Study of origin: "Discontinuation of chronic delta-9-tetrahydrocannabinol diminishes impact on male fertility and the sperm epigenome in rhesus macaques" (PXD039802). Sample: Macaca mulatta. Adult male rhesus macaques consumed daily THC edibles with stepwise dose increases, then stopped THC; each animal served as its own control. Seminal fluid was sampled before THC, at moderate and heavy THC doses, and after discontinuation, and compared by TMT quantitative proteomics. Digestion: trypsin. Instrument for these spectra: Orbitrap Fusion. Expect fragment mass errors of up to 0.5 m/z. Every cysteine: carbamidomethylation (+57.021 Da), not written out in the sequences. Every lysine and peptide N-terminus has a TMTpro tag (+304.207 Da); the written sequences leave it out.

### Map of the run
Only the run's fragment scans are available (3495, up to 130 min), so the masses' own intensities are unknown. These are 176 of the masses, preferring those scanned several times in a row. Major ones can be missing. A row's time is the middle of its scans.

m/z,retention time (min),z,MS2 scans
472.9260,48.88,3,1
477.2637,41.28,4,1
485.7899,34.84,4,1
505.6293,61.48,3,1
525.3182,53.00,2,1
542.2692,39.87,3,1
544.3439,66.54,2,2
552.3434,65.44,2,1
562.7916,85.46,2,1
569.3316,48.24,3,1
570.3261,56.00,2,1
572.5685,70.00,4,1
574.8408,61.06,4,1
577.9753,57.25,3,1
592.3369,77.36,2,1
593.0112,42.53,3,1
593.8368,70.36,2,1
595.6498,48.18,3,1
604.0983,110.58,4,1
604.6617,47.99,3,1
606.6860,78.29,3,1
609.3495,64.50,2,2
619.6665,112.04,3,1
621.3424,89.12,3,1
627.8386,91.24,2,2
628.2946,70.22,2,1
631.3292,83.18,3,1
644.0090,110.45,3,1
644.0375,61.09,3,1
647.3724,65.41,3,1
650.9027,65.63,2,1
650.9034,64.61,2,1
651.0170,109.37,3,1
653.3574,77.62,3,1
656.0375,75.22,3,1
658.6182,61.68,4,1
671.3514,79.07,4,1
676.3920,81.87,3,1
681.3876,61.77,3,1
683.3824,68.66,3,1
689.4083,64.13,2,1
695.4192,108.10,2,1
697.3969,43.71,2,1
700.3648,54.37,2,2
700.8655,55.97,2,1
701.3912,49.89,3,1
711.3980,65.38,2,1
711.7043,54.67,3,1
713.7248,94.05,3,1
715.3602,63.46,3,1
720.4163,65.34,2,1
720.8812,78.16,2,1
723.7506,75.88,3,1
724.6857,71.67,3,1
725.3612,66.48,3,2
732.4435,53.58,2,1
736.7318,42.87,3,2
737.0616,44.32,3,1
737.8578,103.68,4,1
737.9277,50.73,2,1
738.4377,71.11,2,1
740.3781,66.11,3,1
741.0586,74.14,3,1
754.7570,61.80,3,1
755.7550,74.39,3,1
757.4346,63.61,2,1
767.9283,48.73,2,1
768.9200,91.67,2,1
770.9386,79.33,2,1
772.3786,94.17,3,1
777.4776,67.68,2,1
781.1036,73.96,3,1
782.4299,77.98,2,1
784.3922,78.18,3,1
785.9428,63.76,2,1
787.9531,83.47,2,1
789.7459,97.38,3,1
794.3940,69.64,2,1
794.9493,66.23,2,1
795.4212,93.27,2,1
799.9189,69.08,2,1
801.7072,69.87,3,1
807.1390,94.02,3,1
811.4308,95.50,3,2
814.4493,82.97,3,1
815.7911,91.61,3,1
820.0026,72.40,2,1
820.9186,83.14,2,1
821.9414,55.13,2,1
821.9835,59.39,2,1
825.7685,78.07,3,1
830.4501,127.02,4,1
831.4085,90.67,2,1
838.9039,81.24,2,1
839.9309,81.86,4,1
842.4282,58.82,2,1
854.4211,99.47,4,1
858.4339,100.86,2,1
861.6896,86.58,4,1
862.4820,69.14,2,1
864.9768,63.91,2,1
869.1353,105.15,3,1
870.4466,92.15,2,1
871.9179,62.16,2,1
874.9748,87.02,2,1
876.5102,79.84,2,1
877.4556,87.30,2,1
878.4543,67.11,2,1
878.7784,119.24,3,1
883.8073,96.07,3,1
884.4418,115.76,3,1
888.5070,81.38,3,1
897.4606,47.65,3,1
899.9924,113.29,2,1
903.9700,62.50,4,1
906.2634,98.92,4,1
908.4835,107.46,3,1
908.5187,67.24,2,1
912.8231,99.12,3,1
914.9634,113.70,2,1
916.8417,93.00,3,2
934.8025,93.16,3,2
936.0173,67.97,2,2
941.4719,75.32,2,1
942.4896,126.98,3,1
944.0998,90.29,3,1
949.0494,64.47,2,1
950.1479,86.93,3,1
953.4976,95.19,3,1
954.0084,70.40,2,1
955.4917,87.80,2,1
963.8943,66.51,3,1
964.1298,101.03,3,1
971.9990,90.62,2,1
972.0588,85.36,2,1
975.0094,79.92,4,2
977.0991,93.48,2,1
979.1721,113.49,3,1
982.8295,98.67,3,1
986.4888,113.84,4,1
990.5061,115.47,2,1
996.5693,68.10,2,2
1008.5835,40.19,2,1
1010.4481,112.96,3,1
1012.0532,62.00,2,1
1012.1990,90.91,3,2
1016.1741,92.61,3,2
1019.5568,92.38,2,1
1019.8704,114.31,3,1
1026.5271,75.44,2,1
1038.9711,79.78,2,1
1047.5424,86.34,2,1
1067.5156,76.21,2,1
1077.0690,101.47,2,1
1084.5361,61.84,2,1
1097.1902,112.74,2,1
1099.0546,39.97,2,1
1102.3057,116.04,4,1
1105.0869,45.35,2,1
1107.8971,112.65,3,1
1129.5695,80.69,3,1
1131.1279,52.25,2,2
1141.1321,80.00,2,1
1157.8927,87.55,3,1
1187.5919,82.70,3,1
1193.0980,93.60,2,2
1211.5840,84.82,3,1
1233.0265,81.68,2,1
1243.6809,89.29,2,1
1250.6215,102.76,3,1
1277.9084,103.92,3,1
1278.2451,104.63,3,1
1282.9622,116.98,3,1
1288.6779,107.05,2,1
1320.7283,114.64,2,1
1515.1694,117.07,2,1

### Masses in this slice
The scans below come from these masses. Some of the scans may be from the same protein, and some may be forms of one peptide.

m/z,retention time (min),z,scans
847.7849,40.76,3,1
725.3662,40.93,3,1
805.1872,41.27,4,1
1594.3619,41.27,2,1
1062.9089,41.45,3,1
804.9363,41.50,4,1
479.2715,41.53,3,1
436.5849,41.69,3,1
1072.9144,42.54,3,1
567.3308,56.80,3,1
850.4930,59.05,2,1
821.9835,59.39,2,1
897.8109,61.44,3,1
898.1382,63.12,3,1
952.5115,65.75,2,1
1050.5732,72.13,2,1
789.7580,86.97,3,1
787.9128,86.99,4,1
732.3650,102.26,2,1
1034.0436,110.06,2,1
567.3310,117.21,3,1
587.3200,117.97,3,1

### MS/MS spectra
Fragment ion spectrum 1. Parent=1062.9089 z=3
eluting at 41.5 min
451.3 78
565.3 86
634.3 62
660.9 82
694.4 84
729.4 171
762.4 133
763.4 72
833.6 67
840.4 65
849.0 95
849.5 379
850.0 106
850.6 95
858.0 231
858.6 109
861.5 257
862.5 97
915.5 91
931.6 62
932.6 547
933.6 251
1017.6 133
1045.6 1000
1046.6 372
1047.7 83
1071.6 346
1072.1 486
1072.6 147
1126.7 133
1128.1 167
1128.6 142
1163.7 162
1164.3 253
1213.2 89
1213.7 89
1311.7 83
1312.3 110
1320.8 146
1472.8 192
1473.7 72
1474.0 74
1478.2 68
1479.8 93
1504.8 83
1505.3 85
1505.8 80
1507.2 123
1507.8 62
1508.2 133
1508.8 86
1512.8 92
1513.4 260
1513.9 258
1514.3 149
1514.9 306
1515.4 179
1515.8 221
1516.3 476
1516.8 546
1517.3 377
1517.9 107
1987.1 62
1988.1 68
Peptide candidates:
* SQNQVAIPSQDQEHGHKENK (prob. 99%)
Protein: Semenogelin-2 (SEMG2, Q95196)
Ion assignments: y1 at 451.3 | y2 at 565.3 | b3 at 634.3 | y6 2+ at 660.9 | y3 at 694.4 | y7 2+ at 729.4 | b4 at 762.4 | b4 iso1 at 763.4 | a5 at 833.6 | y9 2+ at 858.0 | b5 at 861.5 | b5 iso1 at 862.5 | y10 2+ or b6-NH3 at 915.5 | b6 at 932.6 | b6 iso1 at 933.6 | b7 at 1045.6 | b7 iso1 at 1046.6 | y13 2+ at 1071.6 | y4 at 1126.7 | y14 2+ at 1128.1 | y15 2+ at 1163.7 | y16 2+ at 1213.2 | b18 2+ at 1311.7 | y6 at 1320.8 | b11 at 1472.8 | b11 iso1 at 1473.7

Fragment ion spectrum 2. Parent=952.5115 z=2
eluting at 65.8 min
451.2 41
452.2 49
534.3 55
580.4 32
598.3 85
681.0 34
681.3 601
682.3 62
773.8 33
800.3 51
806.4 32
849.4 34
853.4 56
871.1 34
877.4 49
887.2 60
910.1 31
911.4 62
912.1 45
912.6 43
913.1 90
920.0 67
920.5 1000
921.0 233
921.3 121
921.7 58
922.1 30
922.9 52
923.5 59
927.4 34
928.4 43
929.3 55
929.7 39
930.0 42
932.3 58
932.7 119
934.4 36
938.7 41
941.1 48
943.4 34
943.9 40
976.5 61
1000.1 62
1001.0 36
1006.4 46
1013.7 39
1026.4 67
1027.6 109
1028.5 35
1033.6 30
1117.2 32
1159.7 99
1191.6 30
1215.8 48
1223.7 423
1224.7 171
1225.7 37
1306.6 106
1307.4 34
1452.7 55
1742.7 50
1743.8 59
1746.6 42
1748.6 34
Peptide candidates:
* FNDPVVQSDM(+15.99)K (prob. 99%)
Protein: Heat shock 70 kDa protein 1-like (HSPA1L, F7CZ86)
Ion assignments: y1 at 451.2 | b1 at 452.2 | y2-H2O at 580.4 | y2 at 598.3 | b3 at 681.3 | b3 iso1 at 682.3 | y4 at 800.3 | a5 at 849.4 | b5 at 877.4 | y5-NH3 at 911.4 | y5 at 928.4 | precursor-H2O 2+ at 943.4 | b6 at 976.5 | y6 at 1027.6 | y6 iso1 at 1028.5 | b8 at 1191.6 | y8 at 1223.7 | y8 iso1 at 1224.7 | b9 at 1306.6 | y10 at 1452.7

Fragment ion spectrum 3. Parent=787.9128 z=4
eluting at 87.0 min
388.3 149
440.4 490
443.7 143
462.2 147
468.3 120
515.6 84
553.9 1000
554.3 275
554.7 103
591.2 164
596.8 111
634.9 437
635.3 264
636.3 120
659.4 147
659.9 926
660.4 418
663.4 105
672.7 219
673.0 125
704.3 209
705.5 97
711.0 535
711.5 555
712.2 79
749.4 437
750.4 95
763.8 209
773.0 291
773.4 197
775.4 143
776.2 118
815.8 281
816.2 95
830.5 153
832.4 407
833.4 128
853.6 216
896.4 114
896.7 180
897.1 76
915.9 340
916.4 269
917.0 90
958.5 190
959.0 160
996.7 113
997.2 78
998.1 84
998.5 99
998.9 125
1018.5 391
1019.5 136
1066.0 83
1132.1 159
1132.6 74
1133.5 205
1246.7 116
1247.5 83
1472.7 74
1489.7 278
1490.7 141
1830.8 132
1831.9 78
Peptide candidates: unassigned

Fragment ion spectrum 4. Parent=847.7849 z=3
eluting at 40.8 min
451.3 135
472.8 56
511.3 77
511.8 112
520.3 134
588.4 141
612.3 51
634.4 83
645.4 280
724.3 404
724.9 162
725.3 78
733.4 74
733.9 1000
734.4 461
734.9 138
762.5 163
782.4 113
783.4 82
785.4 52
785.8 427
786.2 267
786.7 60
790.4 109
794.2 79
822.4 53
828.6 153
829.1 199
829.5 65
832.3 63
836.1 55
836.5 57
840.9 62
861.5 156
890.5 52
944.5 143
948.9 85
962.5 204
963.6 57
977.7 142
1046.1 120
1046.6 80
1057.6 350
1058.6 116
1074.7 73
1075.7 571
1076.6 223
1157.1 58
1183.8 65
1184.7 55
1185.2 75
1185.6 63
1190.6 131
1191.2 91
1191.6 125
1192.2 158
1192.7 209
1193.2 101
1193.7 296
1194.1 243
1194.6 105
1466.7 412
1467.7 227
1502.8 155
Peptide candidates:
* SQNQVTIPSQDQEHGHK (prob. 99%)
Protein: Semenogelin-2 (SEMG2, Q95196)
Ion assignments: y1 at 451.3 | b2 at 520.3 | y2 at 588.4 | b3 at 634.4 | y3 at 645.4 | y10-H2O 2+ at 724.9 | y10 2+ at 733.9 | b4 at 762.5 | y4 at 782.4 | y11 2+ at 790.4 | y12 2+ at 840.9 | b5 at 861.5 | y13 2+ at 890.5 | b6-H2O at 944.5 | b14 2+ at 948.9 | b6 at 962.5 | b6 iso1 at 963.6 | b15 2+ at 977.7 | b16 2+ at 1046.1 | b7-H2O at 1057.6 | b7 or y16 2+ at 1075.7 | y10 at 1466.7 | y10 iso1 at 1467.7 | b11 at 1502.8

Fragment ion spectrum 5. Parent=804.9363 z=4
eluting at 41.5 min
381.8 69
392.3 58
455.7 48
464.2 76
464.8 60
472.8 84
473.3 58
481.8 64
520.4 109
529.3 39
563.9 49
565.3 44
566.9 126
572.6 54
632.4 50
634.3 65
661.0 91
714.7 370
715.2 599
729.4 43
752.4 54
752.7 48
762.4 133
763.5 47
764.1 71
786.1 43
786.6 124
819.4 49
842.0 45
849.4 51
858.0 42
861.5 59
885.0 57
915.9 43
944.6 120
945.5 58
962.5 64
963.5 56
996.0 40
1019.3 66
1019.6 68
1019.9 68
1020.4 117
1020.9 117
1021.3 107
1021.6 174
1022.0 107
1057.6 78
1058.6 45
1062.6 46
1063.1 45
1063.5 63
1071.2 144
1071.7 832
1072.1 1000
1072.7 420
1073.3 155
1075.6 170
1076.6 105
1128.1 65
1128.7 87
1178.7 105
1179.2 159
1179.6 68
Relative to scan 4, this peptide measures about 675.38 Da heavier. Shared peaks include scan 4's b2, b3, b4, b5 and b6. Shifted by that mass, divided by the ion's charge: scan 4's y10 2+ to 1071.7 (y13 2+ here), y11 2+ to 1128.1 (y14 2+ here), y12 2+ to 1178.7 (y15 2+ here).
Peptide candidates:
* SQNQVTIPSQDQEHGHKENK (prob. 99%)
Protein: Semenogelin-2 (SEMG2, Q95196)
Ion assignments: b1 at 392.3 | b2 at 520.4 | y2 at 565.3 | b3 at 634.3 | y6 2+ at 661.0 | y13 3+ at 715.2 | b4 at 762.4 | b4 iso1 at 763.5 | b5 at 861.5 | b6-H2O at 944.6 | b6 at 962.5 | b7-H2O at 1057.6 | y13 2+ at 1071.7 | b7 at 1075.6 | b7 iso1 at 1076.6 | y14 2+ at 1128.1 | y15 2+ at 1178.7

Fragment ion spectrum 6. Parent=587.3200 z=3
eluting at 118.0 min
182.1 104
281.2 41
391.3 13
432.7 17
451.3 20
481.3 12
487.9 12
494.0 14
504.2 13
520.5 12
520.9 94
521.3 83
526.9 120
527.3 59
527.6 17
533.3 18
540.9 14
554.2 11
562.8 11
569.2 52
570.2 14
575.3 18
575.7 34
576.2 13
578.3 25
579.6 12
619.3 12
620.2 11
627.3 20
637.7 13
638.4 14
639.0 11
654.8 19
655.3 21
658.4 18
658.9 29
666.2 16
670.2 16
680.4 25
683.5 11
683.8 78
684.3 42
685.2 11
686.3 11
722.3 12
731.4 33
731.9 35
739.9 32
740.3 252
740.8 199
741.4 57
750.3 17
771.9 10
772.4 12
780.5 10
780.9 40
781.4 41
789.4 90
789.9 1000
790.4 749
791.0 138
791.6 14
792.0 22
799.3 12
Peptide candidates:
* DIFTTQNELLVY (prob. 90%)
Protein: Semenogelin-2 (SEMG2, Q95196)
Ion assignments: y1 at 182.1 | y2 at 281.2 | b3 at 680.4 | b9 2+ at 683.8 | b10-H2O 2+ at 731.4 | b10 2+ at 740.3 | b11-H2O 2+ at 780.9 | b4 at 781.4 | b11 2+ at 789.9

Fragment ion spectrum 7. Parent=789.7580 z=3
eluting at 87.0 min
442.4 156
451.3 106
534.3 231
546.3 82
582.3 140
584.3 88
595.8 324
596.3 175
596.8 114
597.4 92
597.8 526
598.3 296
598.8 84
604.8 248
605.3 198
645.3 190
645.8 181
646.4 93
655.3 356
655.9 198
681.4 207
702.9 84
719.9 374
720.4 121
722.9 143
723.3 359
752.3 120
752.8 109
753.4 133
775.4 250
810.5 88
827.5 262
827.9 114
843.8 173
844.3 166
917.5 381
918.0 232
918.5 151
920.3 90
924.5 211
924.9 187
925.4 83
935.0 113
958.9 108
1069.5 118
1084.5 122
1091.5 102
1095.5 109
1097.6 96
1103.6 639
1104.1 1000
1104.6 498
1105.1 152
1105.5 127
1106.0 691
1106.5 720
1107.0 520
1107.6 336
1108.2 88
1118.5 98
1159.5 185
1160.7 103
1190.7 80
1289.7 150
Peptide candidates:
* GGDFLYSDREIEVMK (prob. 90%)
Protein: Copper homeostasis protein cutC homolog (CUTC, H9EMJ1)
Ion assignments: y1 at 451.3 | b3 at 534.3 | y2 at 582.3 | y7 2+ at 604.8 | y3 or b4 at 681.4 | b10 2+ at 723.3 | y4 at 810.5 | b12 2+ or y11 2+ at 843.8 | y12 2+ at 917.5 | b14 2+ at 958.9 | b8 at 1159.5 | b8 iso1 at 1160.7

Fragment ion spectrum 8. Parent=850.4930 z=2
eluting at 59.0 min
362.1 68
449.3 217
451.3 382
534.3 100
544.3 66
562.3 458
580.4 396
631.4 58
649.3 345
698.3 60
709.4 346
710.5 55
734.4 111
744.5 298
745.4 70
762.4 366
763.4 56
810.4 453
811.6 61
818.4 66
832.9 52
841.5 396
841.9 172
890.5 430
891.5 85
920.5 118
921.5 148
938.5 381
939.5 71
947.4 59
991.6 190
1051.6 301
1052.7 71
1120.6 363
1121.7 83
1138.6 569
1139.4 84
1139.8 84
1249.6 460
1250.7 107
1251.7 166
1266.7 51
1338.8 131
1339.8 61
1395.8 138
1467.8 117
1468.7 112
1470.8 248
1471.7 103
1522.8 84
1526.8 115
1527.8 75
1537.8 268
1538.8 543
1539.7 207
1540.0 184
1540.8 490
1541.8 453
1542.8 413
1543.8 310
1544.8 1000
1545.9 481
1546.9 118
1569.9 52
Peptide candidates:
* GSISIQTEEK (prob. 99%)
Protein: Semenogelin-2 (SEMG2, Q95196)
Ion assignments: b1 at 362.1 | b2 at 449.3 | y1 at 451.3 | a3 at 534.3 | b3-H2O at 544.3 | b3 at 562.3 | y2 at 580.4 | b4-H2O at 631.4 | b4 at 649.3 | y3 at 709.4 | y3 iso1 at 710.5 | a5 at 734.4 | b5-H2O at 744.5 | b5 at 762.4 | b5 iso1 at 763.4 | y4 at 810.4 | y4 iso1 at 811.6 | precursor-H2O 2+ at 841.5 | b6 at 890.5 | b6 iso1 at 891.5 | y5-H2O at 920.5 | y5-NH3 at 921.5 | y5 at 938.5 | y5 iso1 at 939.5 | b7 at 991.6 | y6 at 1051.6 | y6 iso1 at 1052.7 | b8 at 1120.6 | b8 iso1 at 1121.7 | y7 at 1138.6 | b9 at 1249.6 | b9 iso1 at 1250.7 | y8 at 1251.7 | y9 at 1338.8 | y9 iso1 at 1339.8

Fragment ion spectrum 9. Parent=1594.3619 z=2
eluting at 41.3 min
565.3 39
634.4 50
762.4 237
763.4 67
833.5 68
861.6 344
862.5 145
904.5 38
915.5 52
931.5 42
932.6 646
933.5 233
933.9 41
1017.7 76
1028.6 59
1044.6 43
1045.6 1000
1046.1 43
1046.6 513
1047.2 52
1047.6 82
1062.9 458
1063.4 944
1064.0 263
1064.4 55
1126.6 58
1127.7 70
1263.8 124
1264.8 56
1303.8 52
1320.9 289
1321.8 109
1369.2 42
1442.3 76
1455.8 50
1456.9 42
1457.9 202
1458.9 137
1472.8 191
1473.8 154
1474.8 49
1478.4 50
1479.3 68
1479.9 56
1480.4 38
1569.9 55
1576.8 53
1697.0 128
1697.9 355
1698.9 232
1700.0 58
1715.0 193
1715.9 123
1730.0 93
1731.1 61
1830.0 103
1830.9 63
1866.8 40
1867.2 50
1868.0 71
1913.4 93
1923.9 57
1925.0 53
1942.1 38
Peptide candidates:
* SQNQVAIPSQDQEHGHKENK at M+1 (prob. 80%)
Protein: Semenogelin-2 (SEMG2, Q95196), if the peptide is right
Ion assignments: y2 at 565.3 | b3 at 634.4 | b4 at 762.4 | b4 iso1 at 763.4 | a5 at 833.5 | b5 at 861.6 | b5 iso1 at 862.5 | a6 at 904.5 | b6 at 932.6 | b6 iso1 at 933.5 | a7 at 1017.7 | b7-NH3 at 1028.6 | b7 at 1045.6 | y13-H2O 2+ at 1062.9 | y5 at 1263.8 | y5 iso1 at 1264.8 | y6-NH3 at 1303.8 | y6 at 1320.9 | y6 iso1 at 1321.8 | b11-NH3 at 1455.8 | b11-NH3 iso1 at 1456.9 | y7 at 1457.9 | y7 iso1 at 1458.9 | b11 at 1472.8 | b11 iso1 at 1473.8 | y8-NH3 at 1569.9 | y9-H2O at 1697.0 | y9-NH3 at 1697.9 | y9-NH3 iso1 at 1698.9 | y9 at 1715.0 | y9 iso1 at 1715.9 | b13 at 1730.0 | b13 iso1 at 1731.1 | y10 at 1830.0 | y10 iso1 at 1830.9 | b14 at 1866.8 | b15 at 1923.9 | b15 iso1 at 1925.0

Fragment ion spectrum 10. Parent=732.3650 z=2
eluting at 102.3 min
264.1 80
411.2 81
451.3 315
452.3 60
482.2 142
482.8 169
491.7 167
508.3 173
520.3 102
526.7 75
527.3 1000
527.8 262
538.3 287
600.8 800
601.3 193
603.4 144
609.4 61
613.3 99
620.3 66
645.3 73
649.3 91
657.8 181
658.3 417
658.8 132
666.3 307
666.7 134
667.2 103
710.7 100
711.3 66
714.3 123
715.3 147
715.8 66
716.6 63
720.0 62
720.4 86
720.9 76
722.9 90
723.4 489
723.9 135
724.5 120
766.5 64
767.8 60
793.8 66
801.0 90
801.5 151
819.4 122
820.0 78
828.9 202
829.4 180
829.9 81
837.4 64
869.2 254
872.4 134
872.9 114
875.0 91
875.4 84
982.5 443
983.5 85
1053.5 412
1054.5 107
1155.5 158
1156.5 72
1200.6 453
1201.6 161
Peptide candidates:
* NALESYAFNM (prob. 99%)
Protein: Heat shock 70 kDa protein 1-like (HSPA1L, F7CZ86)
Ion assignments: y2 at 264.1 | y3 at 411.2 | y4 at 482.2 | b3 at 603.4 | y5 at 645.3 | y6-H2O or b4-H2O at 714.3 | b4-NH3 or y6-NH3 at 715.3 | precursor-H2O 2+ at 723.4 | b5-H2O at 801.5 | b5 at 819.4 | b6 at 982.5 | b6 iso1 at 983.5 | b7 at 1053.5 | b7 iso1 at 1054.5 | b8 at 1200.6 | b8 iso1 at 1201.6

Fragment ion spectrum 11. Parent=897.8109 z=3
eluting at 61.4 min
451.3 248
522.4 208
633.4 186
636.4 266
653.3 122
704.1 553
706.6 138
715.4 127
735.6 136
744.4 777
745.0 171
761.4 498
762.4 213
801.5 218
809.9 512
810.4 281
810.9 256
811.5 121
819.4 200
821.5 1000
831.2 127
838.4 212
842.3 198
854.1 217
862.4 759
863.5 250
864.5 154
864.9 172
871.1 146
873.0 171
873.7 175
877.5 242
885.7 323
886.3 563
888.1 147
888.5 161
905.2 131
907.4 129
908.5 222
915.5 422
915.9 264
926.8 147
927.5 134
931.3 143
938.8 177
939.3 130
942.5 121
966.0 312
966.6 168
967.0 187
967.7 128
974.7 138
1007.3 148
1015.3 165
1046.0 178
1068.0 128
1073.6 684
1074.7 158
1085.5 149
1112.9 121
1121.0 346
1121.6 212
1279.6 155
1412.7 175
Peptide candidates:
* SQIQTPNPNQGQWSGQNAK (prob. 99%)
Protein: Semenogelin-2 (SEMG2, Q95196)
Ion assignments: y1 at 451.3 | y2 at 522.4 | b3 at 633.4 | y3 at 636.4 | y10 2+ at 704.1 | b11 2+ at 735.6 | b4-NH3 at 744.4 | b4 or y11 2+ at 761.4 | y12 2+ at 809.9 | y5 at 821.5 | b5 at 862.4 | b5 iso1 at 863.5 | y6 at 908.5 | y14 2+ at 915.5 | b6-NH3 at 942.5 | y15 2+ at 966.0 | b7 at 1073.6 | b7 iso1 at 1074.7 | b17 2+ at 1085.5 | b18 2+ at 1121.0 | y9 at 1279.6 | b10 at 1412.7

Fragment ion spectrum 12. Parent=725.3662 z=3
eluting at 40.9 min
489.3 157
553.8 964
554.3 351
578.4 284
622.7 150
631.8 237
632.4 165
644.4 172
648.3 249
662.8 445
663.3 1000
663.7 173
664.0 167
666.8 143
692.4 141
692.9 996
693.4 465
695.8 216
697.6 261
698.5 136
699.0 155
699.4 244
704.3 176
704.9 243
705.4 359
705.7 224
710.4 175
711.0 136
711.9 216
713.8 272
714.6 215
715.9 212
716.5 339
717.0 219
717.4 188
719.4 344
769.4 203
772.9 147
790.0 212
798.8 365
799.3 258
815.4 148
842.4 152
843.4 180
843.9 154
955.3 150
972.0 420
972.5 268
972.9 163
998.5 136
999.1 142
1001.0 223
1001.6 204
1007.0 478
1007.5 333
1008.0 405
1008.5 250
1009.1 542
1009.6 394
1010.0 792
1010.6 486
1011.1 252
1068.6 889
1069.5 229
Peptide candidates:
* SADREQDLLSHEQEGR (prob. 90%)
Protein: Semenogelin-2 (SEMG2, Q95196)
Ion assignments: y4 at 489.3 | b7 2+ at 553.8 | b3 at 578.4 | b9 2+ at 666.8 | b10 2+ at 710.4 | precursor-H2O 3+ at 719.4 | y13 2+ at 798.8 | y7 at 842.4 | b12 2+ at 843.4 | y8 at 955.3 | b14 2+ at 972.0 | y9 at 1068.6 | y9 iso1 at 1069.5

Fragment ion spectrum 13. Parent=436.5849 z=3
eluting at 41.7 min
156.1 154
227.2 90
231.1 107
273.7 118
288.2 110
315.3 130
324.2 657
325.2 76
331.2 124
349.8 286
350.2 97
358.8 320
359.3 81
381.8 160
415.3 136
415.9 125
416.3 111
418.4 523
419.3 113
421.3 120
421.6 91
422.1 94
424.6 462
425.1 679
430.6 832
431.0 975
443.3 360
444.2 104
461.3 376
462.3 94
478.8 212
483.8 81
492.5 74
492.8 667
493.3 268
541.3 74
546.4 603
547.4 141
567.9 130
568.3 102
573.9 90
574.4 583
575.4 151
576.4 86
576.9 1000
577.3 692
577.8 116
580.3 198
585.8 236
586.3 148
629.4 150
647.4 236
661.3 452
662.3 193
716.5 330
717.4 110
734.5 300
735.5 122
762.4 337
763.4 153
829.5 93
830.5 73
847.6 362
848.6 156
Peptide candidates:
* LQTSLHPAH (prob. 99%)
Protein: Semenogelin-2 (SEMG2, Q95196)
Ion assignments: y1 at 156.1 | y2 at 227.2 | y4 2+ at 231.1 | y3 at 324.2 | y6 2+ at 331.2 | b4-H2O 2+ at 358.8 | y7 2+ at 381.8 | b5-H2O 2+ at 415.3 | b1 at 418.4 | b1 iso1 at 419.3 | b5 2+ at 424.6 | precursor-H2O 3+ at 431.0 | y4 at 461.3 | y4 iso1 at 462.3 | b6-H2O 2+ at 483.8 | b6 2+ at 492.8 | b7 2+ at 541.3 | b2 at 546.4 | b2 iso1 at 547.4 | b8-H2O 2+ at 567.9 | y5 at 574.4 | y5 iso1 at 575.4 | b8 2+ at 576.9 | b3 at 647.4 | y6 at 661.3 | y6 iso1 at 662.3 | b4 at 734.5 | b4 iso1 at 735.5 | y7 at 762.4 | y7 iso1 at 763.4 | b5 at 847.6 | b5 iso1 at 848.6

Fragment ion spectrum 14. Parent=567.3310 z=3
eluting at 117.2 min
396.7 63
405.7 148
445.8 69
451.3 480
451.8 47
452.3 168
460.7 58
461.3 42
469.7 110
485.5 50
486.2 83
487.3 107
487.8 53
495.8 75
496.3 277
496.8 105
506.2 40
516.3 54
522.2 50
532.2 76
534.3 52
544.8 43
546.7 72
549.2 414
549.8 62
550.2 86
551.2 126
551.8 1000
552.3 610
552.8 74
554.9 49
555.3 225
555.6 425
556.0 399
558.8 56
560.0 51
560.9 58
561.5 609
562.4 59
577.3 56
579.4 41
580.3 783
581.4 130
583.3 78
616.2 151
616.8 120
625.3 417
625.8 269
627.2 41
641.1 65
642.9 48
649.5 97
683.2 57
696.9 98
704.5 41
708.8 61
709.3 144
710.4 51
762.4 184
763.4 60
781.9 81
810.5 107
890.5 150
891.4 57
The same neutral mass as scan 8, at another charge, but 58 min later. Shared peaks include that scan's b5, b6, y1, y2, y3 and y4.
Peptide candidates:
* GSISIQTEEK (prob. 99%)
Protein: Semenogelin-2 (SEMG2, Q95196)
Ion assignments: y4 2+ at 405.7 | b6 2+ at 445.8 | y1 at 451.3 | y5 2+ at 469.7 | b7-H2O 2+ at 487.3 | b7 2+ at 496.3 | a3 at 534.3 | b8-H2O 2+ at 551.8 | y2 at 580.3 | y2 iso1 at 581.4 | b9 2+ at 625.3 | y3 at 709.3 | y3 iso1 at 710.4 | b5 at 762.4 | b5 iso1 at 763.4 | y4 at 810.5 | b6 at 890.5 | b6 iso1 at 891.4

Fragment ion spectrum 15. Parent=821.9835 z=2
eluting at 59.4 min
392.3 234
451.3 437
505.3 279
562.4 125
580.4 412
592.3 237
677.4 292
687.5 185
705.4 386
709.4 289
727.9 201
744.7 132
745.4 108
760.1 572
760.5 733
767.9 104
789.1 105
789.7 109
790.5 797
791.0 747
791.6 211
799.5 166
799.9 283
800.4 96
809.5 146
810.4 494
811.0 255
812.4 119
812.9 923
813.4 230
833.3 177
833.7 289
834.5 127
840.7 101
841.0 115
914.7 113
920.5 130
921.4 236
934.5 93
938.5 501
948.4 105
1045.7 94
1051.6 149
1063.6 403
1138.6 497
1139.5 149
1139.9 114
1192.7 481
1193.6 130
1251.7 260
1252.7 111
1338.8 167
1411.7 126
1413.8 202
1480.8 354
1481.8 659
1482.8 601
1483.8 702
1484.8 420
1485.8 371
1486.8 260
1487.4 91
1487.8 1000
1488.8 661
Against scan 14, this peptide measures about 57.02 Da lighter. Recurring here: scan 14's y1, y2, y3 and y4. Shifted by that mass: scan 14's b5 to 705.4 (b4 here).
Peptide candidates:
* SISIQTEEK (prob. 99%)
Protein: Semenogelin-2 (SEMG2, Q95196)
Ion assignments: b1 at 392.3 | y1 at 451.3 | b2 at 505.3 | y2-H2O at 562.4 | y2 at 580.4 | b3 at 592.3 | a4 at 677.4 | b4-H2O at 687.5 | b4 at 705.4 | y3 at 709.4 | y4 at 810.4 | precursor-H2O 2+ at 812.9 | y5-H2O at 920.5 | y5-NH3 at 921.4 | b6 at 934.5 | y5 at 938.5 | b7-H2O at 1045.7 | y6 at 1051.6 | b7 at 1063.6 | y7 at 1138.6 | y7 iso1 at 1139.5 | b8 at 1192.7 | b8 iso1 at 1193.6 | y8 at 1251.7 | y8 iso1 at 1252.7

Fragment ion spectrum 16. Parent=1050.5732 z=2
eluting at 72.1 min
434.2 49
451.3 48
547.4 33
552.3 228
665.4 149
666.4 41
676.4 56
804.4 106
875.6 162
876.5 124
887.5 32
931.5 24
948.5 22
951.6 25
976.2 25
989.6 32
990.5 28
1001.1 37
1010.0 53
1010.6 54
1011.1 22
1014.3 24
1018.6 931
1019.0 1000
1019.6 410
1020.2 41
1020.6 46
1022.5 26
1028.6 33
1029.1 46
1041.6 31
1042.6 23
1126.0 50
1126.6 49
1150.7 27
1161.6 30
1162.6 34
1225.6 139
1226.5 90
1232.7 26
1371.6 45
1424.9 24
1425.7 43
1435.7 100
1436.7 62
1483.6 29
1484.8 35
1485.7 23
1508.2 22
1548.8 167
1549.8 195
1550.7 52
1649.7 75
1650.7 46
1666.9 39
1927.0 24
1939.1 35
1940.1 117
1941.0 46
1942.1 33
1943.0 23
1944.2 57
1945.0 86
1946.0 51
Peptide candidates:
* ELEQM(+15.99)CNPIITK (prob. 99%)
Protein: Heat shock 70 kDa protein 1-like (HSPA1L, F7CZ86)
Ion assignments: b1 at 434.2 | y1 at 451.3 | b2 at 547.4 | y2 at 552.3 | y3 at 665.4 | y3 iso1 at 666.4 | b3 at 676.4 | b4 at 804.4 | y5 at 875.6 | b5 at 951.6 | y6 at 989.6 | precursor-H2O 2+ at 1041.6 | b7 at 1225.6 | b7 iso1 at 1226.5 | y9 at 1424.9 | b9 at 1435.7 | b9 iso1 at 1436.7 | b10 at 1548.8 | b10 iso1 at 1549.8 | b11 at 1649.7 | b11 iso1 at 1650.7 | y11 at 1666.9

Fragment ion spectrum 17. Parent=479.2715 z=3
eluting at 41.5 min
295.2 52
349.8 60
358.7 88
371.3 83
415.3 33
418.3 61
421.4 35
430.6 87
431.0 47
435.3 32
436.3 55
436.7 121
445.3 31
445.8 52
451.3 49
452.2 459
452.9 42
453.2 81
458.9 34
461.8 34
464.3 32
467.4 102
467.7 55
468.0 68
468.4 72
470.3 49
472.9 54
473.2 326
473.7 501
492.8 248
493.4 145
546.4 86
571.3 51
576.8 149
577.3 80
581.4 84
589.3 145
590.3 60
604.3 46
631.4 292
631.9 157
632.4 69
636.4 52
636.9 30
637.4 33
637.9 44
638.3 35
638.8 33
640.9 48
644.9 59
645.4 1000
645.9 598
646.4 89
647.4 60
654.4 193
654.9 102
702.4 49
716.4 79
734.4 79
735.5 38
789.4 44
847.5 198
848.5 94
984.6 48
Compared with scan 13, this peptide measures about 128.06 Da heavier. Recurring here: that scan's b1, b2, b4, b5, b6 2+ and b8 2+. Moved by the same mass, divided by the ion's charge: that scan's y3 to 452.2 (y4 here), y4 to 589.3 (y5 here), y4 2+ to 295.2 (y5 2+ here), y5 to 702.4 (y6 here), y6 to 789.4 (y7 here).
Peptide candidates:
* LQTSLHPAHQ (prob. 99%)
Protein: Semenogelin-2 (SEMG2, Q95196)
Ion assignments: y5 2+ at 295.2 | b1 at 418.3 | b9 3+ at 430.6 | y8-H2O 2+ at 436.7 | y8 2+ at 445.8 | y4 at 452.2 | precursor-H2O 3+ at 473.7 | b6 2+ at 492.8 | b2 at 546.4 | b8 2+ at 576.8 | y5 at 589.3 | y5 iso1 at 590.3 | b9 2+ at 645.4 | y6 at 702.4 | b4-H2O at 716.4 | b4 at 734.4 | b4 iso1 at 735.5 | y7 at 789.4 | b5 at 847.5 | b5 iso1 at 848.5 | b6 at 984.6

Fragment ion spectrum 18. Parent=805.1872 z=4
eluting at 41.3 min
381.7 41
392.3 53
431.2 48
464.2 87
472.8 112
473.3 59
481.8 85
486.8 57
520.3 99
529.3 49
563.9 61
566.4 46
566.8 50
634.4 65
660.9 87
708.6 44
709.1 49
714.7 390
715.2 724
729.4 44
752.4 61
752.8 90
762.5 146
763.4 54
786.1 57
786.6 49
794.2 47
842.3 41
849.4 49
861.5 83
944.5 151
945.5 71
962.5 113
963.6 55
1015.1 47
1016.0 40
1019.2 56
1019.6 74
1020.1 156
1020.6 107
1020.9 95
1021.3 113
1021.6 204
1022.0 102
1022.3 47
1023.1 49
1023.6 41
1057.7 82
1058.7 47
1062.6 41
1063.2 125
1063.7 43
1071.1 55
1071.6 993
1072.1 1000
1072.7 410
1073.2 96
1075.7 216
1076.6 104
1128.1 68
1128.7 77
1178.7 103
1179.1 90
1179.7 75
Peptide candidates:
* SQNQVTIPSQDQEHGHKENK at M+1 (prob. 85%)
Protein: Semenogelin-2 (SEMG2, Q95196)
Ion assignments: b1 at 392.3 | b6 2+ at 481.8 | b2 at 520.3 | b3 at 634.4 | y6 2+ at 660.9 | y13 3+ at 714.7 | y14 3+ at 752.8 | b4 at 762.5 | b4 iso1 at 763.4 | b5 at 861.5 | b6-H2O at 944.5 | b6 at 962.5 | b6 iso1 at 963.6 | b7-H2O at 1057.7 | y13 2+ at 1071.6 | b7 at 1075.7 | b7 iso1 at 1076.6 | y14 2+ at 1128.1 | y15 2+ at 1178.7

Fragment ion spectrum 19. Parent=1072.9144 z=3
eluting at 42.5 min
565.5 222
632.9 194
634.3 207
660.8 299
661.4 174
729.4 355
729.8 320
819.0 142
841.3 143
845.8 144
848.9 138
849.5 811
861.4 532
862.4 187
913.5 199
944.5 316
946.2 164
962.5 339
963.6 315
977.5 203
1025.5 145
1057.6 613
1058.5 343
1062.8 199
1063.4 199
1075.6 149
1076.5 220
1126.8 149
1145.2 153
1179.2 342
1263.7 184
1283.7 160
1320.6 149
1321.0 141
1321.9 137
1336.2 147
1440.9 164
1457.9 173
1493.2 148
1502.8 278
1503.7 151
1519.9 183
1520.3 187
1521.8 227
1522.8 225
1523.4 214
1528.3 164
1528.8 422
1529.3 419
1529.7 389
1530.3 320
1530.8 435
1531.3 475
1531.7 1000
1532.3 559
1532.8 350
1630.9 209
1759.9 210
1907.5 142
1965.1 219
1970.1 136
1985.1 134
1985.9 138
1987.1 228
The same neutral mass as scan 5, at another charge. The peaks in common include scan 5's b3, b5, b6, b7, y2 and y6 2+.
Peptide candidates:
* SQNQVTIPSQDQEHGHKENK (prob. 99%)
Protein: Semenogelin-2 (SEMG2, Q95196)
Ion assignments: y2 at 565.5 | b3 at 634.3 | y6 2+ at 660.8 | y7 2+ at 729.4 | b5 at 861.4 | b5 iso1 at 862.4 | b6-H2O at 944.5 | b6 at 962.5 | b15 2+ at 977.5 | b7-H2O at 1057.6 | b7-H2O iso1 at 1058.5 | b7 at 1075.6 | y4 at 1126.8 | y5 at 1263.7 | y6 at 1320.6 | y7-NH3 at 1440.9 | y7 at 1457.9 | b11 at 1502.8 | b11 iso1 at 1503.7 | b12 at 1630.9 | b13 at 1759.9

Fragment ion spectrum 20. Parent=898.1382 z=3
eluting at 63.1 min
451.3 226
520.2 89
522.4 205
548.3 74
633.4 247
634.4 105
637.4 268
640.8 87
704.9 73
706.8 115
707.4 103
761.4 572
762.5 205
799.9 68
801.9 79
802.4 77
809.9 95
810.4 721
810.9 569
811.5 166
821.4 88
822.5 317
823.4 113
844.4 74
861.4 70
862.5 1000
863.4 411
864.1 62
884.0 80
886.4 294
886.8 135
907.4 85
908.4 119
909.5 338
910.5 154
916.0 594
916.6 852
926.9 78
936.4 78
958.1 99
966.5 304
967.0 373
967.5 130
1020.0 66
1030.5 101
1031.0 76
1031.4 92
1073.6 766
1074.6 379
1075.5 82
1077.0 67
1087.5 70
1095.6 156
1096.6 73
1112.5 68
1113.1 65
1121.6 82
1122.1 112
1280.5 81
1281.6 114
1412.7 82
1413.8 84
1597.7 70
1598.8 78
Against scan 11, the neutral mass is about 0.98 Da heavier. The peaks in common include that scan's b3, b5, b7, b10, y1, y2, y12 2+ and y14 2+.
Peptide candidates:
* SQIQTPNPNQGQWSGQN(+0.98)AK (prob. 95%)
Protein: Semenogelin-2 (SEMG2, Q95196)
Ion assignments: y1 at 451.3 | b2 at 520.2 | y2 at 522.4 | y7 2+ at 548.3 | b3 at 633.4 | b3 iso1 at 634.4 | y3 at 637.4 | y9 2+ at 640.8 | y10 2+ at 704.9 | b10 2+ at 706.8 | b4 at 761.4 | b4 iso1 at 762.5 | y12 2+ at 810.4 | y5 at 822.5 | y5 iso1 at 823.4 | b5 at 862.5 | b5 iso1 at 863.4 | y14-NH3 2+ or y14-H2O 2+ at 907.4 | y6 at 909.5 | y6 iso1 at 910.5 | y14 2+ at 916.0 | b14-H2O 2+ at 926.9 | y15 2+ at 966.5 | y16 2+ at 1030.5 | b7 at 1073.6 | b7 iso1 at 1074.6 | b17-H2O 2+ at 1077.0 | y17 2+ at 1087.5 | y7 at 1095.6 | y7 iso1 at 1096.6 | b18-H2O 2+ at 1112.5 | b18 2+ at 1121.6 | b10 at 1412.7 | b10 iso1 at 1413.8 | b12 at 1597.7 | b12 iso1 at 1598.8

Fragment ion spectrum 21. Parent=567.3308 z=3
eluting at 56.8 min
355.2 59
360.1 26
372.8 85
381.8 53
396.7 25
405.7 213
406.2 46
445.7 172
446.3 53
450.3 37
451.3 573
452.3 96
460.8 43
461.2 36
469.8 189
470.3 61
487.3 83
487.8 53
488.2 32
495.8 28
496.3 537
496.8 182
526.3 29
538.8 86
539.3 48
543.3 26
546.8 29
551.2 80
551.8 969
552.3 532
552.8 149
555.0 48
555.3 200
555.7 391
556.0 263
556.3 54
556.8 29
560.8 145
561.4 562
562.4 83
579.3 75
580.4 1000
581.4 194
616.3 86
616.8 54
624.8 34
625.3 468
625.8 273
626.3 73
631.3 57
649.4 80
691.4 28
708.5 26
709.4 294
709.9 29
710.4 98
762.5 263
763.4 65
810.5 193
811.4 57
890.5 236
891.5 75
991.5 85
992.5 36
Same precursor as scan 14, but 60 min earlier. Shared peaks include that scan's b7 2+, b9 2+, y1, y2, y3, y4, y4 2+ and y5 2+.
Peptide candidates:
* GSISIQTEEK (prob. 99%)
Protein: Semenogelin-2 (SEMG2, Q95196)
Ion assignments: y3 2+ at 355.2 | b5-H2O 2+ at 372.8 | b5 2+ at 381.8 | y4 2+ at 405.7 | b6 2+ at 445.7 | y1 at 451.3 | y1 iso1 at 452.3 | y5 2+ at 469.8 | b7-H2O 2+ at 487.3 | b7 2+ at 496.3 | y6 2+ at 526.3 | b8-H2O 2+ at 551.8 | b8 2+ or y7-H2O 2+ at 560.8 | y2 at 580.4 | y2 iso1 at 581.4 | b9-H2O 2+ at 616.3 | b9 2+ at 625.3 | b4-H2O at 631.3 | b4 at 649.4 | y3-H2O at 691.4 | y3 at 709.4 | b5 at 762.5 | b5 iso1 at 763.4 | y4 at 810.5 | y4 iso1 at 811.4 | b6 at 890.5 | b6 iso1 at 891.5 | b7 at 991.5 | b7 iso1 at 992.5

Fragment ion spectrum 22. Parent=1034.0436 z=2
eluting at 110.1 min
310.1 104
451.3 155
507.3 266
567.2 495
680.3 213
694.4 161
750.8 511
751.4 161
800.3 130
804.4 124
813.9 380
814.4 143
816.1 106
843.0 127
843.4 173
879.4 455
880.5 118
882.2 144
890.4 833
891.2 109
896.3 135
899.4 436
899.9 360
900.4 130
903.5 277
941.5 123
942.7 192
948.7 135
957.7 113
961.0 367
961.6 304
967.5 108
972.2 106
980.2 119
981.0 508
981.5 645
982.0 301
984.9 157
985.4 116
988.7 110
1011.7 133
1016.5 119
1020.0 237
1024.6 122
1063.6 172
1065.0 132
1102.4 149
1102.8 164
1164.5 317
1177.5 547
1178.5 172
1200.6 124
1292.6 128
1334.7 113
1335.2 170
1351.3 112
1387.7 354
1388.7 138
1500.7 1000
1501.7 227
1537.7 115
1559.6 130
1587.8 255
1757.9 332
Peptide candidates:
* ELEQVCNPIISGLYQ (prob. 99%)
Protein: a variant or close relative of Heat shock 70 kDa protein 1-like (HSPA1L, F7CZ86)
Ion assignments: y2 at 310.1 | y5 at 567.2 | y6 at 680.3 | b4 at 804.4 | y8 at 890.4 | y8 iso1 at 891.2 | b5 at 903.5 | b6 at 1063.6 | y10 at 1164.5 | b7 at 1177.5 | b7 iso1 at 1178.5 | b9 at 1387.7 | b9 iso1 at 1388.7 | b10 at 1500.7 | b10 iso1 at 1501.7 | b11 at 1587.8 | b13 at 1757.9

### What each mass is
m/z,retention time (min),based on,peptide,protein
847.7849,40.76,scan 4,SQNQVTIPSQDQEHGHK,SEMG2
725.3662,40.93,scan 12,SADREQDLLSHEQEGR,SEMG2
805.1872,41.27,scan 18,SQNQVTIPSQDQEHGHKENK at M+1,SEMG2
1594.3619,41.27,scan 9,SQNQVAIPSQDQEHGHKENK at M+1 (uncertain),"SEMG2, if the peptide is right"
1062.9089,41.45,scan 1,SQNQVAIPSQDQEHGHKENK,SEMG2
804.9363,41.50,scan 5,SQNQVTIPSQDQEHGHKENK,SEMG2
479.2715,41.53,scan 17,LQTSLHPAHQ,SEMG2
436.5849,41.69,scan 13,LQTSLHPAH,SEMG2
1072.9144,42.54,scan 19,SQNQVTIPSQDQEHGHKENK,SEMG2
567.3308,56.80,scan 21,GSISIQTEEK,SEMG2
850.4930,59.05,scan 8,GSISIQTEEK,SEMG2
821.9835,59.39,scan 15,SISIQTEEK,SEMG2
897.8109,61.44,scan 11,SQIQTPNPNQGQWSGQNAK,SEMG2
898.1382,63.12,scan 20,SQIQTPNPNQGQWSGQN(+0.98)AK,SEMG2
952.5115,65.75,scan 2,FNDPVVQSDM(+15.99)K,HSPA1L
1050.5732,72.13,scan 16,ELEQM(+15.99)CNPIITK,HSPA1L
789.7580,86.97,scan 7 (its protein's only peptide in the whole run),GGDFLYSDREIEVMK,CUTC (rests on one peptide)
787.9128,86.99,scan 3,not assigned,-
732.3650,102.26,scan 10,NALESYAFNM,HSPA1L
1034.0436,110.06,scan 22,ELEQVCNPIISGLYQ,a variant or close relative of HSPA1L
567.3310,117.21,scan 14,GSISIQTEEK,SEMG2
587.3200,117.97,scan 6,DIFTTQNELLVY,SEMG2

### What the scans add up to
- Scans 1, 4, 5, 6, 8, 11, 12, 13, 14, 15, 17, 18, 19, 20 and 21: 10 peptides of Semenogelin-2 (SEMG2, Q95196). These scans cover residues 238-247, 256-267, 316-325, 330-349, 510-529, 630-648 and 654-669 of its 706 residues. Scan 9 may belong here too.
- Scans 2, 10, 16 and 22: 4 peptides of Heat shock 70 kDa protein 1-like (HSPA1L, F7CZ86) or of its close relatives.